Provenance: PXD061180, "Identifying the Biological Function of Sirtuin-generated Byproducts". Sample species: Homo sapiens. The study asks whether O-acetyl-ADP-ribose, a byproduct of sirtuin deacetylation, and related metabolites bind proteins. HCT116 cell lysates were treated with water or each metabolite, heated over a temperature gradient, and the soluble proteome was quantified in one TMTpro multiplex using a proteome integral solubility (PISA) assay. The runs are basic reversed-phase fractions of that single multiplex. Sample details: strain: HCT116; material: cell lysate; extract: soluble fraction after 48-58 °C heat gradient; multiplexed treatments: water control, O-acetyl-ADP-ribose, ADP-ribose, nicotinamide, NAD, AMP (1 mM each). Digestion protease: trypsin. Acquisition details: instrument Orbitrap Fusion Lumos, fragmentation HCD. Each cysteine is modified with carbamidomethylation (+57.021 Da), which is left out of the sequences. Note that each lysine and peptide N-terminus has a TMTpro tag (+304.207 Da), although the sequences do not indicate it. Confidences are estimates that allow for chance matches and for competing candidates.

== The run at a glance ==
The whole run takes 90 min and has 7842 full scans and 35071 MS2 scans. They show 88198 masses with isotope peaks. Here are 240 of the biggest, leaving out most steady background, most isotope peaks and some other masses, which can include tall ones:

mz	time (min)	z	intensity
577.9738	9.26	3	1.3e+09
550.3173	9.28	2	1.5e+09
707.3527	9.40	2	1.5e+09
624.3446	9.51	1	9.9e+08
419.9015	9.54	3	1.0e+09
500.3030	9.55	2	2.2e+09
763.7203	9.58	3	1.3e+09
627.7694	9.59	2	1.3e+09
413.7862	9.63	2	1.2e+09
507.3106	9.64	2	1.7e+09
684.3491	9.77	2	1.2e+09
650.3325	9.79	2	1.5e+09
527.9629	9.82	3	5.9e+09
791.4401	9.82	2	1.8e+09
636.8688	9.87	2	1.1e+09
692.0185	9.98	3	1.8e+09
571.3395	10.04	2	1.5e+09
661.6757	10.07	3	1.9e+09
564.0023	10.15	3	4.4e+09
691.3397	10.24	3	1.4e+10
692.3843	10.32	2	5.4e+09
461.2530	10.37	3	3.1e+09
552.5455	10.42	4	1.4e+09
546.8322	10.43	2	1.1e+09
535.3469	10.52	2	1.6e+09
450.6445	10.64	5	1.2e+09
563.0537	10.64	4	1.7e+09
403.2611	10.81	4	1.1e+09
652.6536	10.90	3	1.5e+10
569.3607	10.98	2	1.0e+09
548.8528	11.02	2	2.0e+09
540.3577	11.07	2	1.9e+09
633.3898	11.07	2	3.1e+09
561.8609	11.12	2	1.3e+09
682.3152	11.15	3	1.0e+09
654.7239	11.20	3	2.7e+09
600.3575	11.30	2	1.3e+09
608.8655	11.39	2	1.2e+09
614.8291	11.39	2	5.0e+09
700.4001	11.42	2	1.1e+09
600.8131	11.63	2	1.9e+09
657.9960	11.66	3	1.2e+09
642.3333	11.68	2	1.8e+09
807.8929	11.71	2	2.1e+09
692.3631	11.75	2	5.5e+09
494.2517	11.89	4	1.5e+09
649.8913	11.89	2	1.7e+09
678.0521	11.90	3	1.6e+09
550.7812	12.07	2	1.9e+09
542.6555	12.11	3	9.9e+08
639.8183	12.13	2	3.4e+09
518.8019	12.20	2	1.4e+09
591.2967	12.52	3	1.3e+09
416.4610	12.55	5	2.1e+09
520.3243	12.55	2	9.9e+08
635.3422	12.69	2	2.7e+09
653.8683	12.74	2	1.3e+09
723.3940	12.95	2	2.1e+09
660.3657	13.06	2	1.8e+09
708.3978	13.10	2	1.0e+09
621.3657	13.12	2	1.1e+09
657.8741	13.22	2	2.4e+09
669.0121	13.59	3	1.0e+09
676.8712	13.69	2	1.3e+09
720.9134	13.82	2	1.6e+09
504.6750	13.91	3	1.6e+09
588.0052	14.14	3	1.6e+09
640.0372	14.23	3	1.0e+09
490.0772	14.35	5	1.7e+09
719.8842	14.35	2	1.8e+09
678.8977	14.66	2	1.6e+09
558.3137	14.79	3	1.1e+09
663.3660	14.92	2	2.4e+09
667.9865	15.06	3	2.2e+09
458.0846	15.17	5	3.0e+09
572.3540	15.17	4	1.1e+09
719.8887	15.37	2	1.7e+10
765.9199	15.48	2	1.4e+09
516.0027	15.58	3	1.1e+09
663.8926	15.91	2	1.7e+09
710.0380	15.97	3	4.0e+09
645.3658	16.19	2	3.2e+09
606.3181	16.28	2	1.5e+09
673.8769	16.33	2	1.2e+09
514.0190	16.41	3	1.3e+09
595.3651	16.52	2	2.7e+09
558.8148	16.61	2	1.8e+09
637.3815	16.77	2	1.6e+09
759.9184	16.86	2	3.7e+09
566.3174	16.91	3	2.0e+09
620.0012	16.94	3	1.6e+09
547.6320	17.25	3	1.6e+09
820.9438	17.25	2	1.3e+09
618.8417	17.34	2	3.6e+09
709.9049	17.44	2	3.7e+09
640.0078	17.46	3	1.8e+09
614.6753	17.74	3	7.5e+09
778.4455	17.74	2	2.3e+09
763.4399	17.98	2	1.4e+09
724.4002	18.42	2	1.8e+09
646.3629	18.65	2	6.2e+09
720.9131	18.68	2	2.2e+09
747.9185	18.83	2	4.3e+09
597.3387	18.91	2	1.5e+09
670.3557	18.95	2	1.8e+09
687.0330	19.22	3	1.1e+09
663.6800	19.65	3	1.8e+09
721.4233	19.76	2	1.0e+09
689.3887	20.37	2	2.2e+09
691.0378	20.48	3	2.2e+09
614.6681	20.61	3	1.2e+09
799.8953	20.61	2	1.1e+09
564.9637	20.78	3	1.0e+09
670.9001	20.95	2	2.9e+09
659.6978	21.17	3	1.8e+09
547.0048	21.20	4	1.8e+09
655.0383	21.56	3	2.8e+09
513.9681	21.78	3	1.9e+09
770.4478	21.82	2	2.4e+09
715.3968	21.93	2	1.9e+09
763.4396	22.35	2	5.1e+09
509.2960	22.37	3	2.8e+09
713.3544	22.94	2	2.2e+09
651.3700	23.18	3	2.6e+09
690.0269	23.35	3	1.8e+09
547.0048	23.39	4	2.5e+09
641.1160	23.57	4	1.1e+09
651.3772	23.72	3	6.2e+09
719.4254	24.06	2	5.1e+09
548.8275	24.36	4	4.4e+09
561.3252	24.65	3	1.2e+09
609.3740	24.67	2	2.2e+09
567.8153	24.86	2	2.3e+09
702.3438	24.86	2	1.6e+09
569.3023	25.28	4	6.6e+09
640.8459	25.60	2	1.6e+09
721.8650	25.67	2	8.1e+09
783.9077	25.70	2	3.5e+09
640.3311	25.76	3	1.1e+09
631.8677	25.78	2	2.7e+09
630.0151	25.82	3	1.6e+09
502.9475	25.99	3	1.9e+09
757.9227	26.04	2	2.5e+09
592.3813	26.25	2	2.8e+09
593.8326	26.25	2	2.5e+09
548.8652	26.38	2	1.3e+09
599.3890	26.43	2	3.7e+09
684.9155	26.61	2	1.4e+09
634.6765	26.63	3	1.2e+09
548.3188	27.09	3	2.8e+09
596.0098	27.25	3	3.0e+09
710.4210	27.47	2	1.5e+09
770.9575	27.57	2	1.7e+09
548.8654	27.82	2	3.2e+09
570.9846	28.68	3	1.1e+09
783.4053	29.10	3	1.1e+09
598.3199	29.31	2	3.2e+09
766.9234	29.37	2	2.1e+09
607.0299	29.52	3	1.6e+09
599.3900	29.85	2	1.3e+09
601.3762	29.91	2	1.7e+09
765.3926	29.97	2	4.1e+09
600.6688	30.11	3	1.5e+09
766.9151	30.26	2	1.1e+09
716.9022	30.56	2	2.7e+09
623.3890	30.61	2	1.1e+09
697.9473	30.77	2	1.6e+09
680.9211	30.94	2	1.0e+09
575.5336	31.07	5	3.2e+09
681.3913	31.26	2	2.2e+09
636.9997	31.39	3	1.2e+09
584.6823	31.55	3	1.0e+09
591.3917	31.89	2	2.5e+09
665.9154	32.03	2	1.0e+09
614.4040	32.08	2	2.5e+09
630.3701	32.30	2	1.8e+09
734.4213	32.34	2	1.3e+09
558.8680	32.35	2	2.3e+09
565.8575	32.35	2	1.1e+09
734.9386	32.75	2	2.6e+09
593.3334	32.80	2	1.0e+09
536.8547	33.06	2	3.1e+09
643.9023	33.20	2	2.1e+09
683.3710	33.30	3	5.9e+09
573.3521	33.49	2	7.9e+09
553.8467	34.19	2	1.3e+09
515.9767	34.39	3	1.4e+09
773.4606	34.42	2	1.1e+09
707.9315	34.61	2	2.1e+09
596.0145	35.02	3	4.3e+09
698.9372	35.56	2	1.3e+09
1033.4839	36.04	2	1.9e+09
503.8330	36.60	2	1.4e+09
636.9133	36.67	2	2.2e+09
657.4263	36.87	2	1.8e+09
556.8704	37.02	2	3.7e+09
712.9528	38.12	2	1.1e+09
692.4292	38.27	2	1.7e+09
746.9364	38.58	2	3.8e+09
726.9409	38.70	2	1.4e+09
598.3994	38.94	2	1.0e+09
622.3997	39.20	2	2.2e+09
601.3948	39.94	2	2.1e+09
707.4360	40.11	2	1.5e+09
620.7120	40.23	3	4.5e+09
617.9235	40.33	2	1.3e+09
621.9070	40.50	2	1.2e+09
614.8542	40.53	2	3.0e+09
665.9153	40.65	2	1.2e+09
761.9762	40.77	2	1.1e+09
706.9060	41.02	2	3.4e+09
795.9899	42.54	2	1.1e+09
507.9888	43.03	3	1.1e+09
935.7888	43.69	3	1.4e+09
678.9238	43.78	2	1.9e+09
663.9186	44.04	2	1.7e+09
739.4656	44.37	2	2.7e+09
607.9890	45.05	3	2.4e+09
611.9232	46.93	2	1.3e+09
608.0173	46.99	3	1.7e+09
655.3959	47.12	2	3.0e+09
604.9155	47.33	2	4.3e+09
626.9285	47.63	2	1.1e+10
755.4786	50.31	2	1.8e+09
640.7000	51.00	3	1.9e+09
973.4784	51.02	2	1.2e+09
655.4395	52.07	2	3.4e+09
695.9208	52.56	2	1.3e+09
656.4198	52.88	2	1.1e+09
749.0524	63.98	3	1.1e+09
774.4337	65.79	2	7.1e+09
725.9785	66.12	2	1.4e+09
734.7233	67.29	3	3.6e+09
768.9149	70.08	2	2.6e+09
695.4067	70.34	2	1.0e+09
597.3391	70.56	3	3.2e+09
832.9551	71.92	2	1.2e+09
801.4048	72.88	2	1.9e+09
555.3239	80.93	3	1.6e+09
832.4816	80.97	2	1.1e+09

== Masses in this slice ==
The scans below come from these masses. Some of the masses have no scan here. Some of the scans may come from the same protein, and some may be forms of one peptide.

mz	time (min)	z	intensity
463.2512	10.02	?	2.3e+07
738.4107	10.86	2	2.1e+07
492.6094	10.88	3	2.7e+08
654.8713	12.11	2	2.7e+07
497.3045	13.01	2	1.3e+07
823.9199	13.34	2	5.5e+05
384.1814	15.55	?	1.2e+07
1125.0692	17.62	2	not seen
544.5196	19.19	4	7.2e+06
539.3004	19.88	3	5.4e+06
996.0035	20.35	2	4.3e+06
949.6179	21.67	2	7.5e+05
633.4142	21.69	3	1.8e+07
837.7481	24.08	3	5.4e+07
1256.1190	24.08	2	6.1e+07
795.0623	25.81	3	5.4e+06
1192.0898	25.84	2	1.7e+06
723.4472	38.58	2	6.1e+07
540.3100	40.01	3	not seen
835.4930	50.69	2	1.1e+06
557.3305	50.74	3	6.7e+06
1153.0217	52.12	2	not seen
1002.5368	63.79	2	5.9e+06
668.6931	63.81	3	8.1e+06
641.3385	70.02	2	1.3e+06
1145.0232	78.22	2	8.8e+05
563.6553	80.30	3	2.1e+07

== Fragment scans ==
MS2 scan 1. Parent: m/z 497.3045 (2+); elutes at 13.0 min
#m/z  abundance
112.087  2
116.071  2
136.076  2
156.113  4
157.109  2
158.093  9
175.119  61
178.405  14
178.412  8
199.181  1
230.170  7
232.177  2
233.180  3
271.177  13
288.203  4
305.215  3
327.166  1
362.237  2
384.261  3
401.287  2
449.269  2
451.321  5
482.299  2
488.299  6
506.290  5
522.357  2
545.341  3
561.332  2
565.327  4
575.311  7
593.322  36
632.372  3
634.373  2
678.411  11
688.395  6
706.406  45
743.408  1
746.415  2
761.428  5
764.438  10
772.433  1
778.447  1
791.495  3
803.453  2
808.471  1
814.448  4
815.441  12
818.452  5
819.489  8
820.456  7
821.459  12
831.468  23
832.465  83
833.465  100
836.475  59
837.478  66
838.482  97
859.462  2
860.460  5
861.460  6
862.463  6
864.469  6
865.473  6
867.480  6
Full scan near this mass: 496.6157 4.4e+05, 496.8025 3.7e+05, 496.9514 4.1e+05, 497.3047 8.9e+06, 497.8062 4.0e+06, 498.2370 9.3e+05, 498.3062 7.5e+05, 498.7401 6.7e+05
Hits: {"GSGSLLR": 0.99}
Source protein: E3 ubiquitin-protein ligase CBL (CBL, P22681)
Fragment annotation: 175.119 -> y1 | 288.203 -> y2 | 401.287 -> y3 | 545.341 -> y5 | 632.372 -> y6 | 362.237 -> b1 | 449.269 -> b2 | 506.290 -> b3 | 593.322 -> b4 | 706.406 -> b5 | 819.489 -> b6 | 157.109 -> y1-H2O | 158.093 -> y1-NH3 | 271.177 -> y2-NH3 | 384.261 -> y3-NH3 | 575.311 -> b4-H2O | 688.395 -> b5-H2O | 565.327 -> a4 | 678.411 -> a5 | 791.495 -> a6 | 488.299 -> precursor-H2O++ | 112.087 -> immonium R-NH3 | 305.215 -> cleaved tag

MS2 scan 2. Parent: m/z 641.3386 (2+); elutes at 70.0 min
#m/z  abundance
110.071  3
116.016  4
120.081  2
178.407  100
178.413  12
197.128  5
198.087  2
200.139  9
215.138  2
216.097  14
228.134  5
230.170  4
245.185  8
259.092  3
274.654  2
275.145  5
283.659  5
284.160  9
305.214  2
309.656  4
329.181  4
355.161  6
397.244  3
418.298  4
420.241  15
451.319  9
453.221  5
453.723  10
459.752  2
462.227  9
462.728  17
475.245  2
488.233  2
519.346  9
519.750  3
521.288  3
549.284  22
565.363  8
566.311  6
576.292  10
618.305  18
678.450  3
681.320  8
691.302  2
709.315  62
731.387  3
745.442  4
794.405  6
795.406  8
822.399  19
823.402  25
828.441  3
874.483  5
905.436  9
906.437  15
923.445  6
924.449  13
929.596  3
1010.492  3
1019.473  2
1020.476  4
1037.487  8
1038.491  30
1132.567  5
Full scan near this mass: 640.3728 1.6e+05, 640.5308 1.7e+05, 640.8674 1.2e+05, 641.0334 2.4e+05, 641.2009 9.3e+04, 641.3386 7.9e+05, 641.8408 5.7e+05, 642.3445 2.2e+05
Hits: {"DECITNLL": 0.99}
Source protein: BH3-interacting domain death agonist (BID, P55957)
Fragment annotation: 245.185 -> y2 | 420.241 -> b1 | 549.284 -> b2 | 709.315 -> b3 | 822.399 -> b4 | 923.445 -> b5 | 1037.487 -> b6 | 691.302 -> b3-H2O | 905.436 -> b5-H2O | 1019.473 -> b6-H2O | 1132.567 -> b7-H2O | 521.288 -> a2 | 681.320 -> a3 | 794.405 -> a4 | 329.181 -> internal-ITN | 305.214 -> cleaved tag

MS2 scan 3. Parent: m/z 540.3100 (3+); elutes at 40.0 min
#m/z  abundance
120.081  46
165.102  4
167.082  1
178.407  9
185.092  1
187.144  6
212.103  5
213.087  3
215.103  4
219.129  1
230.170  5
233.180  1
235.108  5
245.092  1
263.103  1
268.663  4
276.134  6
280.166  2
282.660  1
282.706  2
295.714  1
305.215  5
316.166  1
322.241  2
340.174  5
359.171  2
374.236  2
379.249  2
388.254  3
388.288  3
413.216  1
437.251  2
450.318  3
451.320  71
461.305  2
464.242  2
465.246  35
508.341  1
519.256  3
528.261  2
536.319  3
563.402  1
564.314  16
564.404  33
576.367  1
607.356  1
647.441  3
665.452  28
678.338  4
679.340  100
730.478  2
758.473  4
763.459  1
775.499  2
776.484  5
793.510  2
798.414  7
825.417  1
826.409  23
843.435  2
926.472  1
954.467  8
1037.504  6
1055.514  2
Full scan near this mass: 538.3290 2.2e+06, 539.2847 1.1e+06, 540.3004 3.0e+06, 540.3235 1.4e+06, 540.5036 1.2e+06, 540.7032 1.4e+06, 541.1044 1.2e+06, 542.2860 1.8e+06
Hits: {"CVDFQTLK": 0.99}
Source protein: DNA replication licensing factor MCM5 (MCM5, P33992)
Fragment annotation: 451.320 -> y1 | 564.404 -> y2 | 282.706 -> y2++ | 665.452 -> y3 | 793.510 -> y4 | 465.246 -> b1 | 564.314 -> b2 | 679.340 -> b3 | 826.409 -> b4 | 954.467 -> b5 | 1055.514 -> b6 | 647.441 -> y3-H2O | 775.499 -> y4-H2O | 776.484 -> y4-NH3 | 388.254 -> y4-H2O++ | 1037.504 -> b6-H2O | 437.251 -> a1 | 536.319 -> a2 | 798.414 -> a4 | 926.472 -> a5 | 215.103 -> internal-VD | 235.108 -> internal-DF-CO | 263.103 -> internal-DF | 276.134 -> internal-FQ | 120.081 -> immonium F | 305.215 -> cleaved tag

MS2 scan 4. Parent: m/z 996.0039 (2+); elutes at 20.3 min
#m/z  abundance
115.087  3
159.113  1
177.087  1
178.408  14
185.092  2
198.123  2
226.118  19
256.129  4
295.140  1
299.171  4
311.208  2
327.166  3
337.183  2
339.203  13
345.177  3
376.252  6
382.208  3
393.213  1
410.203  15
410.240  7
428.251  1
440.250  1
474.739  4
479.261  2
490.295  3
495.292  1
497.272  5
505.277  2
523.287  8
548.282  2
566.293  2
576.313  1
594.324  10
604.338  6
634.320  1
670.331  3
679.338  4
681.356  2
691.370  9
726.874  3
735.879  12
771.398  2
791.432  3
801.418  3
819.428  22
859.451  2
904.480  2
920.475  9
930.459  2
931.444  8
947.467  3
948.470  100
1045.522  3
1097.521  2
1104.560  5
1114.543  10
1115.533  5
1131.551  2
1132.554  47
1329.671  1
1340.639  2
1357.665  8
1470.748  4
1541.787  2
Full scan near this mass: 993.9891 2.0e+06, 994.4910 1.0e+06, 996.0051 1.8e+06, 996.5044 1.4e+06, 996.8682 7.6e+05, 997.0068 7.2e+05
Hits: {"ANNSQEPSPQLASSVAS": 0.99}
Source protein: PDZ and LIM domain protein 5 (PDLIM5, Q96HC4)
Fragment annotation: 177.087 -> y2 | 859.451 -> y9 | 376.252 -> b1 | 490.295 -> b2 | 604.338 -> b3 | 691.370 -> b4 | 819.428 -> b5 | 948.470 -> b6 | 1045.522 -> b7 | 1132.554 -> b8 | 1357.665 -> b10 | 1470.748 -> b11 | 1541.787 -> b12 | 345.177 -> y4-H2O | 801.418 -> b5-H2O | 930.459 -> b6-H2O | 931.444 -> b6-NH3 | 1114.543 -> b8-H2O | 1115.533 -> b8-NH3 | 1340.639 -> b10-NH3 | 791.432 -> a5 | 920.475 -> a6 | 1104.560 -> a8 | 1329.671 -> a10 | 185.092 -> internal-PS | 198.123 -> internal-PQ-CO | 226.118 -> internal-PQ | 339.203 -> internal-PQL | 410.203 -> internal-PSPQ | 410.240 -> internal-PQLA | 497.272 -> internal-PQLAS | 523.287 -> internal-PSPQL | 594.324 -> internal-PSPQLA

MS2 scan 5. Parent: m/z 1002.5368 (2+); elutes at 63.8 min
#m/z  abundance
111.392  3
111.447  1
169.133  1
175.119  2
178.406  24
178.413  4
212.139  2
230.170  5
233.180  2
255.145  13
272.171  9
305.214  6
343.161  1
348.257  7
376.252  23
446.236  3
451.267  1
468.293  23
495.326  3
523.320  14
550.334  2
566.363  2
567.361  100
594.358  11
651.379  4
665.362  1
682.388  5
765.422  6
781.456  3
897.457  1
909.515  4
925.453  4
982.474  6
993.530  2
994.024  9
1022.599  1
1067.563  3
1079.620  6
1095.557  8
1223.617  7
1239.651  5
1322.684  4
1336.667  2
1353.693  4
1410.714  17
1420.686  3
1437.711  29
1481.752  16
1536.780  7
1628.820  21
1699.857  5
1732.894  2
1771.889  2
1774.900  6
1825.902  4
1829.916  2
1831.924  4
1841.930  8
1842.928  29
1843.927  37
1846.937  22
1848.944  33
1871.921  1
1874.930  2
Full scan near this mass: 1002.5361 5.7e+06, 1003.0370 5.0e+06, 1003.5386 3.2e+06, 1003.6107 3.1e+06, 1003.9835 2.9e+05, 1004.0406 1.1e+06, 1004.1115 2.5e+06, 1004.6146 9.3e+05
Hits: {"AFAGNCGLQVDVPVPR": 0.99}
Source protein: Phosphoribosylformylglycinamidine synthase (PFAS, O15067)
Fragment annotation: 175.119 -> y1 | 272.171 -> y2 | 468.293 -> y4 | 567.361 -> y5 | 682.388 -> y6 | 781.456 -> y7 | 909.515 -> y8 | 1022.599 -> y9 | 1079.620 -> y10 | 1239.651 -> y11 | 1353.693 -> y12 | 1410.714 -> y13 | 1481.752 -> y14 | 1628.820 -> y15 | 376.252 -> b1 | 523.320 -> b2 | 594.358 -> b3 | 651.379 -> b4 | 765.422 -> b5 | 925.453 -> b6 | 982.474 -> b7 | 1095.557 -> b8 | 1223.617 -> b9 | 1322.684 -> b10 | 1437.711 -> b11 | 1536.780 -> b12 | 1732.894 -> b14 | 255.145 -> y2-NH3 | 451.267 -> y4-NH3 | 550.334 -> y5-NH3 | 665.362 -> y6-NH3 | 1336.667 -> y12-NH3 | 1420.686 -> b11-NH3 | 348.257 -> a1 | 495.326 -> a2 | 566.363 -> a3 | 897.457 -> a6 | 1067.563 -> a8 | 993.530 -> precursor-H2O++ | 994.024 -> precursor-NH3++ | 343.161 -> internal-QVD | 305.214 -> cleaved tag

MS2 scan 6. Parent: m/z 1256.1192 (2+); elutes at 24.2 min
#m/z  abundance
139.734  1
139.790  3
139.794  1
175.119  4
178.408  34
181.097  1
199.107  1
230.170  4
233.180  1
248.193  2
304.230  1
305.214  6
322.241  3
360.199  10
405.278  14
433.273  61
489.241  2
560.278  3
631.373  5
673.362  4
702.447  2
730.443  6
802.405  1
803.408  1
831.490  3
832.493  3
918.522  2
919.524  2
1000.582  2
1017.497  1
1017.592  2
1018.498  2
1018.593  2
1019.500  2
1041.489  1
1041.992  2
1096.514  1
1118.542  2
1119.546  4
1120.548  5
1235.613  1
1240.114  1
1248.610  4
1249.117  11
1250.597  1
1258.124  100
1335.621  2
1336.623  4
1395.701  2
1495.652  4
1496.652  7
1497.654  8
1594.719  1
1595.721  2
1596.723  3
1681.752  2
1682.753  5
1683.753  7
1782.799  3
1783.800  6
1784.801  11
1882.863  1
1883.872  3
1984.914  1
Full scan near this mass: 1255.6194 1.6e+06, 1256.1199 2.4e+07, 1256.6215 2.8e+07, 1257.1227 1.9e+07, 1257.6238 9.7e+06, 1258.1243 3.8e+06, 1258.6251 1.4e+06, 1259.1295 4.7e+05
Hits: {"QPTVTSVCSETSQELAEGQR": 0.99}
Source protein: PDZ and LIM domain protein 5 (PDLIM5, Q96HC4)
Fragment annotation: 175.119 -> y1 | 360.199 -> y3 | 489.241 -> y4 | 560.278 -> y5 | 673.362 -> y6 | 802.405 -> y7 | 1017.497 -> y9 | 1118.542 -> y10 | 433.273 -> b1 | 631.373 -> b3 | 730.443 -> b4 | 831.490 -> b5 | 918.522 -> b6 | 1017.592 -> b7 | 405.278 -> a1 | 702.447 -> a4 | 305.214 -> cleaved tag | 803.408 -> y7 isotope | 919.524 -> b6 isotope

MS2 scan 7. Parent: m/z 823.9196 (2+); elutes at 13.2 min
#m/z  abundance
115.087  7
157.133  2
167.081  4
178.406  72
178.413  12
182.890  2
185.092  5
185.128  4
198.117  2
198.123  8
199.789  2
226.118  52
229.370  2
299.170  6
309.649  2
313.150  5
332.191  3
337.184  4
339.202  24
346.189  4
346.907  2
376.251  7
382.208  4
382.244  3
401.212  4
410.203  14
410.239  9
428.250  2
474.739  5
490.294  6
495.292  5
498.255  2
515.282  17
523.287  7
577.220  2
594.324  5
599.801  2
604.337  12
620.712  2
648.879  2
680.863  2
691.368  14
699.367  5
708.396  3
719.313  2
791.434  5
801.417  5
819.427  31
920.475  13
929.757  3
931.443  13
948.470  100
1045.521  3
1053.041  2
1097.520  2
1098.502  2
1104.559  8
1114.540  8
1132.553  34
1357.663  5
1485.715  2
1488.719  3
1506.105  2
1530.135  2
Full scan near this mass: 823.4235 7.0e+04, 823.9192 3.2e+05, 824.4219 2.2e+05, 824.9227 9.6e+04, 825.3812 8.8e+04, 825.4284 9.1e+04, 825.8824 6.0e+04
Relative to scan 4, the neutral mass is about 344.17 Da lighter. Recurring here: that scan's b2, b3, b4, b5, b6, b7, b8 and b10. Shifted by that mass: that scan's y9 to 515.282 (y5 here).
Hits: {"ANNSQEPSPQLAS": 0.99}
Source protein: PDZ and LIM domain protein 5 (PDLIM5, Q96HC4)
Fragment annotation: 515.282 -> y5 | 699.367 -> y7 | 376.251 -> b1 | 490.294 -> b2 | 604.337 -> b3 | 691.368 -> b4 | 819.427 -> b5 | 948.470 -> b6 | 1045.521 -> b7 | 1132.553 -> b8 | 1357.663 -> b10 | 498.255 -> y5-NH3 | 801.417 -> b5-H2O | 931.443 -> b6-NH3 | 1114.540 -> b8-H2O | 791.434 -> a5 | 920.475 -> a6 | 1104.559 -> a8 | 157.133 -> internal-LA-CO | 167.081 -> internal-PS-H2O | 185.092 -> internal-PS | 185.128 -> internal-LA | 198.123 -> internal-PQ-CO | 226.118 -> internal-PQ | 313.150 -> internal-SPQ | 339.202 -> internal-PQL | 410.203 -> internal-PSPQ | 410.239 -> internal-PQLA | 523.287 -> internal-PSPQL | 594.324 -> internal-PSPQLA

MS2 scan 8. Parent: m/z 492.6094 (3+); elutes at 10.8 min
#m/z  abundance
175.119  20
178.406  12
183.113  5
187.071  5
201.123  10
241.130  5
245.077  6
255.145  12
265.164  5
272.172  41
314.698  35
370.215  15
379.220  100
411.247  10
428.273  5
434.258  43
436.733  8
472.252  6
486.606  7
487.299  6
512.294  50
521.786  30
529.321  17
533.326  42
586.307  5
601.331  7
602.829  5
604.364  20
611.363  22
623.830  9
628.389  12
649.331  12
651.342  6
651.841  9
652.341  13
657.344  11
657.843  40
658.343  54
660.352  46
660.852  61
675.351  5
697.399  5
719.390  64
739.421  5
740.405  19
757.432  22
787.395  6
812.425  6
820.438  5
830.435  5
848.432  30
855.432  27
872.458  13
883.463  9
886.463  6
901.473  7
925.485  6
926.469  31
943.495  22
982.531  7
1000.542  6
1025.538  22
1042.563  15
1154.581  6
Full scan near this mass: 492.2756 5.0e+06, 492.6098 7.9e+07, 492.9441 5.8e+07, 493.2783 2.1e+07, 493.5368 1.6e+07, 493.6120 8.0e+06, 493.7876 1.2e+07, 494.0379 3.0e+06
Hits: {"EVADEVTRPR": 0.99}
Source protein: DNA replication licensing factor MCM5 (MCM5, P33992)
Fragment annotation: 175.119 -> y1 | 272.172 -> y2 | 428.273 -> y3 | 529.321 -> y4 | 265.164 -> y4++ | 628.389 -> y5 | 314.698 -> y5++ | 757.432 -> y6 | 379.220 -> y6++ | 872.458 -> y7 | 436.733 -> y7++ | 943.495 -> y8 | 472.252 -> y8++ | 1042.563 -> y9 | 521.786 -> y9++ | 434.258 -> b1 | 533.326 -> b2 | 604.364 -> b3 | 719.390 -> b4 | 848.432 -> b5 | 602.829 -> b8++ | 255.145 -> y2-NH3 | 411.247 -> y3-NH3 | 512.294 -> y4-NH3 | 611.363 -> y5-NH3 | 739.421 -> y6-H2O | 740.405 -> y6-NH3 | 370.215 -> y6-H2O++ | 855.432 -> y7-NH3 | 925.485 -> y8-H2O | 926.469 -> y8-NH3 | 1025.538 -> y9-NH3 | 820.438 -> a5 | 486.606 -> precursor-H2O+++ | 183.113 -> internal-VT-H2O | 187.071 -> internal-AD | 201.123 -> internal-VT | 245.077 -> internal-DE

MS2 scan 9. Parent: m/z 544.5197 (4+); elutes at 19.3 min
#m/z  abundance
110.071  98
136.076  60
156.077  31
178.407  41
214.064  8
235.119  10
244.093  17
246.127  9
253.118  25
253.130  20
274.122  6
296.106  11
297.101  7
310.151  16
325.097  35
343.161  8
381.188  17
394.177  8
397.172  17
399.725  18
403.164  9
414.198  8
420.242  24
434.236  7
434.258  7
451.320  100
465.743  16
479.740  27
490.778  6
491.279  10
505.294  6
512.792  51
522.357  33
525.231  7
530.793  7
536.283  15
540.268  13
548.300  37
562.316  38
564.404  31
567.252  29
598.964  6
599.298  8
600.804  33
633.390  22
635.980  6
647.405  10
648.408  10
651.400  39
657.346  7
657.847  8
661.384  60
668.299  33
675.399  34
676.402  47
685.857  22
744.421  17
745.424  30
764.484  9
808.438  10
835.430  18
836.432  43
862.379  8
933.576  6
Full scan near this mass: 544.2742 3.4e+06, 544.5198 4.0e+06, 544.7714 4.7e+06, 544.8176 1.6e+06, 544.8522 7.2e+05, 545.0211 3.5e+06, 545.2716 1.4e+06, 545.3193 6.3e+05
Hits: {"DAGLHCLELGHTGEAGPH": 0.99}
Source protein: Phosphoribosylformylglycinamidine synthase (PFAS, O15067)
Fragment annotation: 156.077 -> y1 | 253.130 -> y2 | 310.151 -> y3 | 381.188 -> y4 | 567.252 -> y6 | 668.299 -> y7 | 862.379 -> y9 | 420.242 -> b1 | 491.279 -> b2 | 548.300 -> b3 | 661.384 -> b4 | 399.725 -> b5++ | 479.740 -> b6++ | 536.283 -> b7++ | 600.804 -> b8++ | 657.346 -> b9++ | 685.857 -> b10++ | 598.964 -> b14+++ | 235.119 -> y2-H2O | 394.177 -> y8-H2O++ | 633.390 -> a4 | 540.268 -> precursor-NH3++++ | 403.164 -> internal-CLE | 110.071 -> immonium H | 599.298 -> b14+++ isotope | 657.847 -> b9++ isotope

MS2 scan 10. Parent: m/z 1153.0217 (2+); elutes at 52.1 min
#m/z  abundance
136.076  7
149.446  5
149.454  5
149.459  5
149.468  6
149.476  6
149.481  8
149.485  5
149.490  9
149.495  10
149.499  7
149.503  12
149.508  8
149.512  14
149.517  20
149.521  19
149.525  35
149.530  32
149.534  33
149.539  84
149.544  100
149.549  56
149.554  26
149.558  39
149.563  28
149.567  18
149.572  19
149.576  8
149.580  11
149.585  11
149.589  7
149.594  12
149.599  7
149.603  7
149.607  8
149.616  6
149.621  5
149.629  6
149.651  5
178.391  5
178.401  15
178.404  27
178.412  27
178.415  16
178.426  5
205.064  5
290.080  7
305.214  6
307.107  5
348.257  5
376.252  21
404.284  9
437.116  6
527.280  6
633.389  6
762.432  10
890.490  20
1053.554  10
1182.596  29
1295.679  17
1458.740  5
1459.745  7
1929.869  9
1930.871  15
Hits: {"VTQEQYELYCEM(+15.99)GSTF": 0.90}
Source protein: E3 ubiquitin-protein ligase CBL (CBL, P22681) (or a close relative)
Fragment annotation: 404.284 -> b1 | 633.389 -> b3 | 762.432 -> b4 | 890.490 -> b5 | 1053.554 -> b6 | 1182.596 -> b7 | 1295.679 -> b8 | 1458.740 -> b9 | 136.076 -> immonium Y | 305.214 -> cleaved tag | 1459.745 -> b9 isotope

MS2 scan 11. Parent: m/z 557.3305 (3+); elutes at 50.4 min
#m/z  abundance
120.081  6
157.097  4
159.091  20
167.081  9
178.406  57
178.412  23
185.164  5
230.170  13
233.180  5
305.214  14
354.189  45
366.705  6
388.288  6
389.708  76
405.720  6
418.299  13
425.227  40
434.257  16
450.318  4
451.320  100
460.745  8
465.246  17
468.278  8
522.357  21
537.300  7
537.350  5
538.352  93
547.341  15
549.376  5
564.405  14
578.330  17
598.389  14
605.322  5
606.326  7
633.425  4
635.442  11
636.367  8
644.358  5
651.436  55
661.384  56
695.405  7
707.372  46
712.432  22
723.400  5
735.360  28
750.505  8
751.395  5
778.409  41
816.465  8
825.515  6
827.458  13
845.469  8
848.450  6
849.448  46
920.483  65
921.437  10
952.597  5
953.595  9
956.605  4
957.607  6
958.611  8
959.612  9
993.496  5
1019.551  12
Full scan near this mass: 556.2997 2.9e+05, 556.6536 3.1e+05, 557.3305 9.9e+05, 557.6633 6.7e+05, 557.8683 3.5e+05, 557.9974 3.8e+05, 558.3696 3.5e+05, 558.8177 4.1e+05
Hits: {"CLEAAAVLSK": 0.99}
Source protein: Pyruvate dehydrogenase E1 component subunit beta, mitochondrial (PDHB, P11177)
Fragment annotation: 451.320 -> y1 | 538.352 -> y2 | 651.436 -> y3 | 750.505 -> y4 | 465.246 -> b1 | 578.330 -> b2 | 707.372 -> b3 | 778.409 -> b4 | 849.448 -> b5 | 920.483 -> b6 | 1019.551 -> b7 | 633.425 -> y3-H2O | 305.214 -> cleaved tag

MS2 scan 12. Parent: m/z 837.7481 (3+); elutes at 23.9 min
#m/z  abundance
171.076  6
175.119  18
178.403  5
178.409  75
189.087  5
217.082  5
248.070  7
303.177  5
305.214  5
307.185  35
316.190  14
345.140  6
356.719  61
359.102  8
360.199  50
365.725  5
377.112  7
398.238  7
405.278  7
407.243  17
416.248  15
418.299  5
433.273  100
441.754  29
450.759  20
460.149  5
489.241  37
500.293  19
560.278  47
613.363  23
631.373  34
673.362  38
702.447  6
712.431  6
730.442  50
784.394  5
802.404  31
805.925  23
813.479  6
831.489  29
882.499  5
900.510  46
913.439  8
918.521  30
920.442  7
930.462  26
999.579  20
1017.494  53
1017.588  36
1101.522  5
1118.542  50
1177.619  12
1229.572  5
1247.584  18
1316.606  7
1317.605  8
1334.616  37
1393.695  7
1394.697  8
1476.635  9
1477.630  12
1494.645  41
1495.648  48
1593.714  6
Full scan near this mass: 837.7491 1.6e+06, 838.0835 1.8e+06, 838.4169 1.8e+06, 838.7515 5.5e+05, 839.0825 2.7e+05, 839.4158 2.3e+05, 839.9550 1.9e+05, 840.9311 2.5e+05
Same neutral mass as scan 6, at another charge and at about the same time. Recurring here: scan 6's y1, y3, y4, y5, y6, y7, y9 and y10.
Hits: {"QPTVTSVCSETSQELAEGQR": 0.99}
Source protein: PDZ and LIM domain protein 5 (PDLIM5, Q96HC4)
Fragment annotation: 175.119 -> y1 | 303.177 -> y2 | 360.199 -> y3 | 489.241 -> y4 | 560.278 -> y5 | 673.362 -> y6 | 802.404 -> y7 | 930.462 -> y8 | 1017.494 -> y9 | 1118.542 -> y10 | 1247.584 -> y11 | 1334.616 -> y12 | 1494.645 -> y13 | 1593.714 -> y14 | 433.273 -> b1 | 631.373 -> b3 | 730.442 -> b4 | 831.489 -> b5 | 918.521 -> b6 | 1017.588 -> b7 | 1177.619 -> b8 | 1393.695 -> b10 | 784.394 -> y7-H2O | 913.439 -> y8-NH3 | 1101.522 -> y10-NH3 | 1229.572 -> y11-H2O | 1316.606 -> y12-H2O | 1476.635 -> y13-H2O | 1477.630 -> y13-NH3 | 613.363 -> b3-H2O | 712.431 -> b4-H2O | 813.479 -> b5-H2O | 900.510 -> b6-H2O | 999.579 -> b7-H2O | 405.278 -> a1 | 702.447 -> a4 | 171.076 -> internal-TS-H2O | 189.087 -> internal-TS | 217.082 -> internal-SE | 248.070 -> internal-CS | 345.140 -> internal-SQE | 359.102 -> internal-CSE-H2O | 377.112 -> internal-CSE | 305.214 -> cleaved tag | 1317.605 -> y12-H2O isotope | 1394.697 -> b10 isotope | 1495.648 -> y13 isotope

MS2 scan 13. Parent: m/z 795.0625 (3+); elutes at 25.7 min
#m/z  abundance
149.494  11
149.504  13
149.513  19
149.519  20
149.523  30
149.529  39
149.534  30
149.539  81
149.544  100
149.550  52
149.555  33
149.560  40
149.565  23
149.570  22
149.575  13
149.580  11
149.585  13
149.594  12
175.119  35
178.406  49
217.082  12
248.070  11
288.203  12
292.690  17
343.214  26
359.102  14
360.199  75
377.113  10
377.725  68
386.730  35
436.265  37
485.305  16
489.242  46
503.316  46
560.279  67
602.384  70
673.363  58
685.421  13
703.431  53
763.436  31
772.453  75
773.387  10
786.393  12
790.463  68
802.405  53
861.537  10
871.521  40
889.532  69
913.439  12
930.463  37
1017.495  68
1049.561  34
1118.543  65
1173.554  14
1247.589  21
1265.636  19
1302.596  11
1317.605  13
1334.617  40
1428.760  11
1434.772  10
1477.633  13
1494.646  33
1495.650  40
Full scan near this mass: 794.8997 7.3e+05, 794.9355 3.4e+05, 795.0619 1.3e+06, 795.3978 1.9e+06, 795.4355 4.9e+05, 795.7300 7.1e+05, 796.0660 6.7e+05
Relative to scan 12, this peptide measures about 128.06 Da lighter. Recurring here: that scan's y6, y7, y8, y9, y10, y11, y12 and y13. Moved by the same mass: scan 12's b3 to 503.316 (b2 here), b4 to 602.384 (b3 here), b5 to 703.431 (b4 here), b6 to 790.463 (b5 here), b7 to 889.532 (b6 here).
Hits: {"PTVTSVCSETSQELAEGQR": 0.99}
Source protein: PDZ and LIM domain protein 5 (PDLIM5, Q96HC4)
Fragment annotation: 175.119 -> y1 | 360.199 -> y3 | 489.242 -> y4 | 560.279 -> y5 | 673.363 -> y6 | 802.405 -> y7 | 930.463 -> y8 | 1017.495 -> y9 | 1118.543 -> y10 | 1247.589 -> y11 | 1334.617 -> y12 | 1494.646 -> y13 | 503.316 -> b2 | 602.384 -> b3 | 703.431 -> b4 | 790.463 -> b5 | 889.532 -> b6 | 1049.561 -> b7 | 1265.636 -> b9 | 913.439 -> y8-NH3 | 1477.633 -> y13-NH3 | 485.305 -> b2-H2O | 685.421 -> b4-H2O | 772.453 -> b5-H2O | 871.521 -> b6-H2O | 861.537 -> a6 | 217.082 -> internal-SE | 248.070 -> internal-CS | 359.102 -> internal-CSE-H2O | 377.113 -> internal-CSE | 1495.650 -> y13 isotope

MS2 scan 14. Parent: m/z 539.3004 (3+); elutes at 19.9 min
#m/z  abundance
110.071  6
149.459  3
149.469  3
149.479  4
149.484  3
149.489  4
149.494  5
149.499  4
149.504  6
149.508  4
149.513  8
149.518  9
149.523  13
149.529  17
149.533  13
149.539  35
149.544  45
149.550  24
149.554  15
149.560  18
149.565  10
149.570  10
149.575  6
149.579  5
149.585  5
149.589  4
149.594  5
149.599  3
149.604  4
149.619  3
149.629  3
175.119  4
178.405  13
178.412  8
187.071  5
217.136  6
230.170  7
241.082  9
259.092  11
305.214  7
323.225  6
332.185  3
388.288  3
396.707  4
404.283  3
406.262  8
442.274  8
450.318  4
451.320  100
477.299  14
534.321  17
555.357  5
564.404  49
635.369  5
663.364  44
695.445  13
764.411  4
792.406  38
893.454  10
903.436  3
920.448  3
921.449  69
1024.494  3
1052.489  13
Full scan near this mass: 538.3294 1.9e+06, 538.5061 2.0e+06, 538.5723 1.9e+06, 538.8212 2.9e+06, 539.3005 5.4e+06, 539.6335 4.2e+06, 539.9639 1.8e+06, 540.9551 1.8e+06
Hits: {"TAGEEEMIK": 0.99}
Source protein: Protein FRG1 (FRG1, Q14331)
Fragment annotation: 451.320 -> y1 | 564.404 -> y2 | 695.445 -> y3 | 406.262 -> b1 | 477.299 -> b2 | 534.321 -> b3 | 663.364 -> b4 | 792.406 -> b5 | 921.449 -> b6 | 1052.489 -> b7 | 903.436 -> b6-H2O | 635.369 -> a4 | 764.411 -> a5 | 893.454 -> a6 | 1024.494 -> a7 | 187.071 -> internal-GE | 241.082 -> internal-EE-H2O | 259.092 -> internal-EE | 305.214 -> cleaved tag

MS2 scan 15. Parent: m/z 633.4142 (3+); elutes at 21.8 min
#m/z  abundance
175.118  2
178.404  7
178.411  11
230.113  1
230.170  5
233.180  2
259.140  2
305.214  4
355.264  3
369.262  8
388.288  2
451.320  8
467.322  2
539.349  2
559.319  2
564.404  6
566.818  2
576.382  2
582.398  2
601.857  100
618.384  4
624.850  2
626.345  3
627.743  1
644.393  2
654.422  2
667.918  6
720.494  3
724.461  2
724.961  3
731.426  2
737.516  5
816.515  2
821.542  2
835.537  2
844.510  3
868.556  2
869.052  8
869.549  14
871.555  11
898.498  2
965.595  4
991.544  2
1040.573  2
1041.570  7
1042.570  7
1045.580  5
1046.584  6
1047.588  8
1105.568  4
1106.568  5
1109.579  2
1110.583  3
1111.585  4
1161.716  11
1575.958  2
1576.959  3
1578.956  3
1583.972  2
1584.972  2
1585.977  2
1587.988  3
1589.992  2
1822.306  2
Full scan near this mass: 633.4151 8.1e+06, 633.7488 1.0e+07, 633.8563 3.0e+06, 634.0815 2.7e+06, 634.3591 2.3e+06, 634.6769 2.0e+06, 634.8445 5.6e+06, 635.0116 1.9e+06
Hits: {"KPVGSTGVIK": 0.99}
Source protein: PDZ and LIM domain protein 5 (PDLIM5, Q96HC4)
Fragment annotation: 451.320 -> y1 | 564.404 -> y2 | 720.494 -> y4 | 821.542 -> y5 | 965.595 -> y7 | 1161.716 -> y9 | 737.516 -> b1 | 369.262 -> b1++ | 467.322 -> b3++ | 539.349 -> b5++ | 618.384 -> b7++ | 667.918 -> b8++ | 724.461 -> b9++ | 627.743 -> precursor-NH3+++ | 305.214 -> cleaved tag | 724.961 -> b9++ isotope

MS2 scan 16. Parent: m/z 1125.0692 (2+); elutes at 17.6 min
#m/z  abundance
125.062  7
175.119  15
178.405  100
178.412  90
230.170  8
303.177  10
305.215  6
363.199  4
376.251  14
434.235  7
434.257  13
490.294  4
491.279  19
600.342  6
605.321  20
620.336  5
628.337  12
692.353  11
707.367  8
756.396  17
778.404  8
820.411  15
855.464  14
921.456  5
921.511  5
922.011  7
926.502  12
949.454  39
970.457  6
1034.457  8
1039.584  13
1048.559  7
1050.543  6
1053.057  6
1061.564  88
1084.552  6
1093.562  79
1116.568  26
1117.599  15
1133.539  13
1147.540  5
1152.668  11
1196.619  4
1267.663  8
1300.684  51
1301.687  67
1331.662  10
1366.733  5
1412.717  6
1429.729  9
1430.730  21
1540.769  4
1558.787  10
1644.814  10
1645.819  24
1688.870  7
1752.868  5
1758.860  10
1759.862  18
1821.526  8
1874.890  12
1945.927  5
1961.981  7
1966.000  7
Hits: {"AN(+0.98)NSQEPSPQLASSVASTR": 0.85, "ANN(+0.98)SQEPSPQLASSVASTR": 0.15}
Source protein: PDZ and LIM domain protein 5 (PDLIM5, Q96HC4)
Fragment annotation for the leading candidate: 175.119 -> y1 | 363.199 -> y3 | 434.235 -> y4 | 620.336 -> y6 | 707.367 -> y7 | 778.404 -> y8 | 1300.684 -> y13 | 1429.729 -> y14 | 1644.814 -> y16 | 1758.860 -> y17 | 376.251 -> b1 | 491.279 -> b2 | 605.321 -> b3 | 692.353 -> b4 | 820.411 -> b5 | 949.454 -> b6 | 1133.539 -> b8 | 1540.769 -> y15-NH3 | 921.456 -> a6 | 305.215 -> cleaved tag | 1301.687 -> y13 isotope | 1759.862 -> y17 isotope

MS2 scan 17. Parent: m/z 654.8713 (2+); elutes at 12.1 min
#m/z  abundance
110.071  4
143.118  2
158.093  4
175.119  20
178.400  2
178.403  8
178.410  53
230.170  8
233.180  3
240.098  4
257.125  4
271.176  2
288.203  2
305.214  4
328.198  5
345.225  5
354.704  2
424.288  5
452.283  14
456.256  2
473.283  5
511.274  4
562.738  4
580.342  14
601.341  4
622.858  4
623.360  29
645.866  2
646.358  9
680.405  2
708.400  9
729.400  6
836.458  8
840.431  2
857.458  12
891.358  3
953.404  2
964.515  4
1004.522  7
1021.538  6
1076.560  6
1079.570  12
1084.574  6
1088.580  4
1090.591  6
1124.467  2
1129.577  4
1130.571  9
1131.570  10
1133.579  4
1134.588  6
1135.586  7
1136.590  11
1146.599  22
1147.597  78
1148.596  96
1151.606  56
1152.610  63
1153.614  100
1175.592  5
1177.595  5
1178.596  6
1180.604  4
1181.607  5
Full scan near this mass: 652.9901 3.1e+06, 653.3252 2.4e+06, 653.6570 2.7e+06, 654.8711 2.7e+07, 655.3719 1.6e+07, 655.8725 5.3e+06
Hits: {"FQQQQGLR": 0.99}
Source protein: Phosphoribosylformylglycinamidine synthase (PFAS, O15067)
Fragment annotation: 175.119 -> y1 | 288.203 -> y2 | 345.225 -> y3 | 473.283 -> y4 | 601.341 -> y5 | 729.400 -> y6 | 857.458 -> y7 | 452.283 -> b1 | 580.342 -> b2 | 708.400 -> b3 | 836.458 -> b4 | 964.515 -> b5 | 1021.538 -> b6 | 158.093 -> y1-NH3 | 271.176 -> y2-NH3 | 328.198 -> y3-NH3 | 456.256 -> y4-NH3 | 840.431 -> y7-NH3 | 424.288 -> a1 | 680.405 -> a3 | 645.866 -> precursor-H2O++ | 646.358 -> precursor-NH3++ | 305.214 -> cleaved tag

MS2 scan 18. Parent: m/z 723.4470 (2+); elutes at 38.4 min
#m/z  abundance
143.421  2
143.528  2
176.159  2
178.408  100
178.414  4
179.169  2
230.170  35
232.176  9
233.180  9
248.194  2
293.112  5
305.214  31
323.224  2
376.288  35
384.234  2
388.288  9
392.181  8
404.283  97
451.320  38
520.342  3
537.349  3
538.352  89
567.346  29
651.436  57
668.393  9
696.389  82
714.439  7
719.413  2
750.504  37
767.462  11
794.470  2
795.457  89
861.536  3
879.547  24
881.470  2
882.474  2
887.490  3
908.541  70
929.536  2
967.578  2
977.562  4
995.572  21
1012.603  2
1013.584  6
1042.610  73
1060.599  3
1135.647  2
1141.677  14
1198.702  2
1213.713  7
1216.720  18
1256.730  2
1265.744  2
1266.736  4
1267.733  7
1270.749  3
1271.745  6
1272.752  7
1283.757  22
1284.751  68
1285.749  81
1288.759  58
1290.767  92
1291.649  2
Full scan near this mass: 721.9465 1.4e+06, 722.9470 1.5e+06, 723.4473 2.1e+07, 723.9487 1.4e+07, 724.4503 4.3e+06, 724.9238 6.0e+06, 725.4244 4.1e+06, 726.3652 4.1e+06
Hits: {"VYEVISK": 0.99}
Source protein: DNA replication licensing factor MCM5 (MCM5, P33992)
Fragment annotation: 451.320 -> y1 | 538.352 -> y2 | 651.436 -> y3 | 750.504 -> y4 | 879.547 -> y5 | 1042.610 -> y6 | 404.283 -> b1 | 567.346 -> b2 | 696.389 -> b3 | 795.457 -> b4 | 908.541 -> b5 | 995.572 -> b6 | 520.342 -> y2-H2O | 861.536 -> y5-H2O | 977.562 -> b6-H2O | 376.288 -> a1 | 668.393 -> a3 | 767.462 -> a4 | 967.578 -> a6 | 714.439 -> precursor-H2O++ | 293.112 -> internal-YE | 392.181 -> internal-YEV | 305.214 -> cleaved tag

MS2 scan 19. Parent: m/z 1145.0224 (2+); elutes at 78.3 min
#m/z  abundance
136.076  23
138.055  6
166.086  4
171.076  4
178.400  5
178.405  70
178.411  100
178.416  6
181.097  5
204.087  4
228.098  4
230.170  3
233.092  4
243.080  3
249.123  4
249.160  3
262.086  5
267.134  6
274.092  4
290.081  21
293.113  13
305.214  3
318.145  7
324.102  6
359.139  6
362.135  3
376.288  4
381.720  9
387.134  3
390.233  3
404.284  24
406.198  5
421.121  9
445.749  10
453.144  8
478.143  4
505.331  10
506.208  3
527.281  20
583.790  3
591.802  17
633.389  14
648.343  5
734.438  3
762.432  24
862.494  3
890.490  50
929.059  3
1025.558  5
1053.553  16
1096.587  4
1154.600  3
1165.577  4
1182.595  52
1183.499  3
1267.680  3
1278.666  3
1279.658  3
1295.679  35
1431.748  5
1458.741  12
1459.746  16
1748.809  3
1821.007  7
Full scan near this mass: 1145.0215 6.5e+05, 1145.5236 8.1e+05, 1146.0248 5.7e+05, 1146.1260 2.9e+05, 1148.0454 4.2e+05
Against scan 10, this peptide measures about 16.00 Da lighter. Recurring here: that scan's b1, b3, b4, b5, b6, b7, b8 and b9.
Hits: {"VTQEQYELYCEMGSTF": 0.99}
Source protein: E3 ubiquitin-protein ligase CBL (CBL, P22681) (or a close relative)
Fragment annotation: 166.086 -> y1 | 267.134 -> y2 | 404.284 -> b1 | 505.331 -> b2 | 633.389 -> b3 | 762.432 -> b4 | 890.490 -> b5 | 1053.553 -> b6 | 1182.595 -> b7 | 1295.679 -> b8 | 1458.741 -> b9 | 249.123 -> y2-H2O | 1165.577 -> b7-NH3 | 376.288 -> a1 | 734.438 -> a4 | 862.494 -> a5 | 1025.558 -> a6 | 1154.600 -> a7 | 1267.680 -> a8 | 406.198 -> internal-YEL | 421.121 -> internal-CEM | 453.144 -> internal-YCE | 478.143 -> internal-CEMG | 136.076 -> immonium Y | 305.214 -> cleaved tag | 1459.746 -> b9 isotope

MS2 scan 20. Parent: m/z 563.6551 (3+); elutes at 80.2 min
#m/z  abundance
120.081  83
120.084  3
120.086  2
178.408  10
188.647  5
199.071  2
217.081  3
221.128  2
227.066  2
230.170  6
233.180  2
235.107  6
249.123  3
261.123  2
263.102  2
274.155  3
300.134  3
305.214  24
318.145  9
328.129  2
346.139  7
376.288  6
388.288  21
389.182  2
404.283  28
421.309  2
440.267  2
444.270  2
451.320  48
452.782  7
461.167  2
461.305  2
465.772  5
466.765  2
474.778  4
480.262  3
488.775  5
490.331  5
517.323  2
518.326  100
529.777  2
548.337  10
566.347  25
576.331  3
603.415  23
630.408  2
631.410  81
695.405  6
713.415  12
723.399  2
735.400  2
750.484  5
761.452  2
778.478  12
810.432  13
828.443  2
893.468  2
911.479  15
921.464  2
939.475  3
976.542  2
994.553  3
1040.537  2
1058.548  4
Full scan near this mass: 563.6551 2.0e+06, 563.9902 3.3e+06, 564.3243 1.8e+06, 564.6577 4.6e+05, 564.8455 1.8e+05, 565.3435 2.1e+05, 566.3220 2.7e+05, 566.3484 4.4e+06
Hits: {"VPFNVDFDK": 0.99}
Source protein: E3 ubiquitin-protein ligase RNF213 (RNF213, Q63HN8)
Fragment annotation: 451.320 -> y1 | 566.347 -> y2 | 713.415 -> y3 | 828.443 -> y4 | 404.283 -> b1 | 976.542 -> b6 | 548.337 -> y2-H2O | 695.405 -> y3-H2O | 810.432 -> y4-H2O | 376.288 -> a1 | 120.081 -> immonium F | 305.214 -> cleaved tag

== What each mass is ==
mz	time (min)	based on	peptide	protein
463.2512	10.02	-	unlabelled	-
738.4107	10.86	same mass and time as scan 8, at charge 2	EVADEVTRPR	MCM5
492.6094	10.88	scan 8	EVADEVTRPR	MCM5
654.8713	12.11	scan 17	FQQQQGLR	PFAS
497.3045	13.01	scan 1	GSGSLLR	CBL
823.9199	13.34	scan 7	ANNSQEPSPQLAS	PDLIM5
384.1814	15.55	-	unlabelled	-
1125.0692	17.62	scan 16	AN(+0.98)NSQEPSPQLASSVASTR (site uncertain)	PDLIM5
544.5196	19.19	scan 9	DAGLHCLELGHTGEAGPH	PFAS
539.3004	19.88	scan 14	TAGEEEMIK	FRG1
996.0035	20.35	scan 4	ANNSQEPSPQLASSVAS	PDLIM5
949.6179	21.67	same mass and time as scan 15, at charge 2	KPVGSTGVIK	PDLIM5
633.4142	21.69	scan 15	KPVGSTGVIK	PDLIM5
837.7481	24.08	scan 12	QPTVTSVCSETSQELAEGQR	PDLIM5
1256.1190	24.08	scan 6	QPTVTSVCSETSQELAEGQR	PDLIM5
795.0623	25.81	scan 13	PTVTSVCSETSQELAEGQR	PDLIM5
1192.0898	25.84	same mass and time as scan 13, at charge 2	PTVTSVCSETSQELAEGQR	PDLIM5
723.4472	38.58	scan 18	VYEVISK	MCM5
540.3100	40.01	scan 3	CVDFQTLK	MCM5
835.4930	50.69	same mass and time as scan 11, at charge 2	CLEAAAVLSK	PDHB
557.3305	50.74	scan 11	CLEAAAVLSK	PDHB
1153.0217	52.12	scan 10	VTQEQYELYCEM(+15.99)GSTF	CBL (or a close relative)
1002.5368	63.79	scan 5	AFAGNCGLQVDVPVPR	PFAS
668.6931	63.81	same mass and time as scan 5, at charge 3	AFAGNCGLQVDVPVPR	PFAS
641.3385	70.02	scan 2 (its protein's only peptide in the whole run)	DECITNLL	BID (rests on one peptide)
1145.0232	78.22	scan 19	VTQEQYELYCEMGSTF	CBL (or a close relative)
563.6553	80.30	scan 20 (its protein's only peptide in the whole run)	VPFNVDFDK	RNF213 (rests on one peptide)

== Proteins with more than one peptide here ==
- Scans 1, 10 and 19: 2 peptides of E3 ubiquitin-protein ligase CBL (CBL, P22681). These scans cover residues 363-378 and 438-444 of its 906 residues. 1 of the peptides could also come from a close relative.
- Scans 3, 8 and 18: 3 peptides of DNA replication licensing factor MCM5 (MCM5, P33992). These scans cover residues 105-114, 221-228 and 331-337 of its 734 residues.
- Scans 4, 6, 7, 12, 13, 15 and 16: 6 peptides of PDZ and LIM domain protein 5 (PDLIM5, Q96HC4). These scans cover residues 206-225, 306-324 and 350-359 of its 596 residues.
- Scans 5, 9 and 17: 3 peptides of Phosphoribosylformylglycinamidine synthase (PFAS, O15067). These scans cover residues 295-302, 923-938 and 970-987 of its 1338 residues.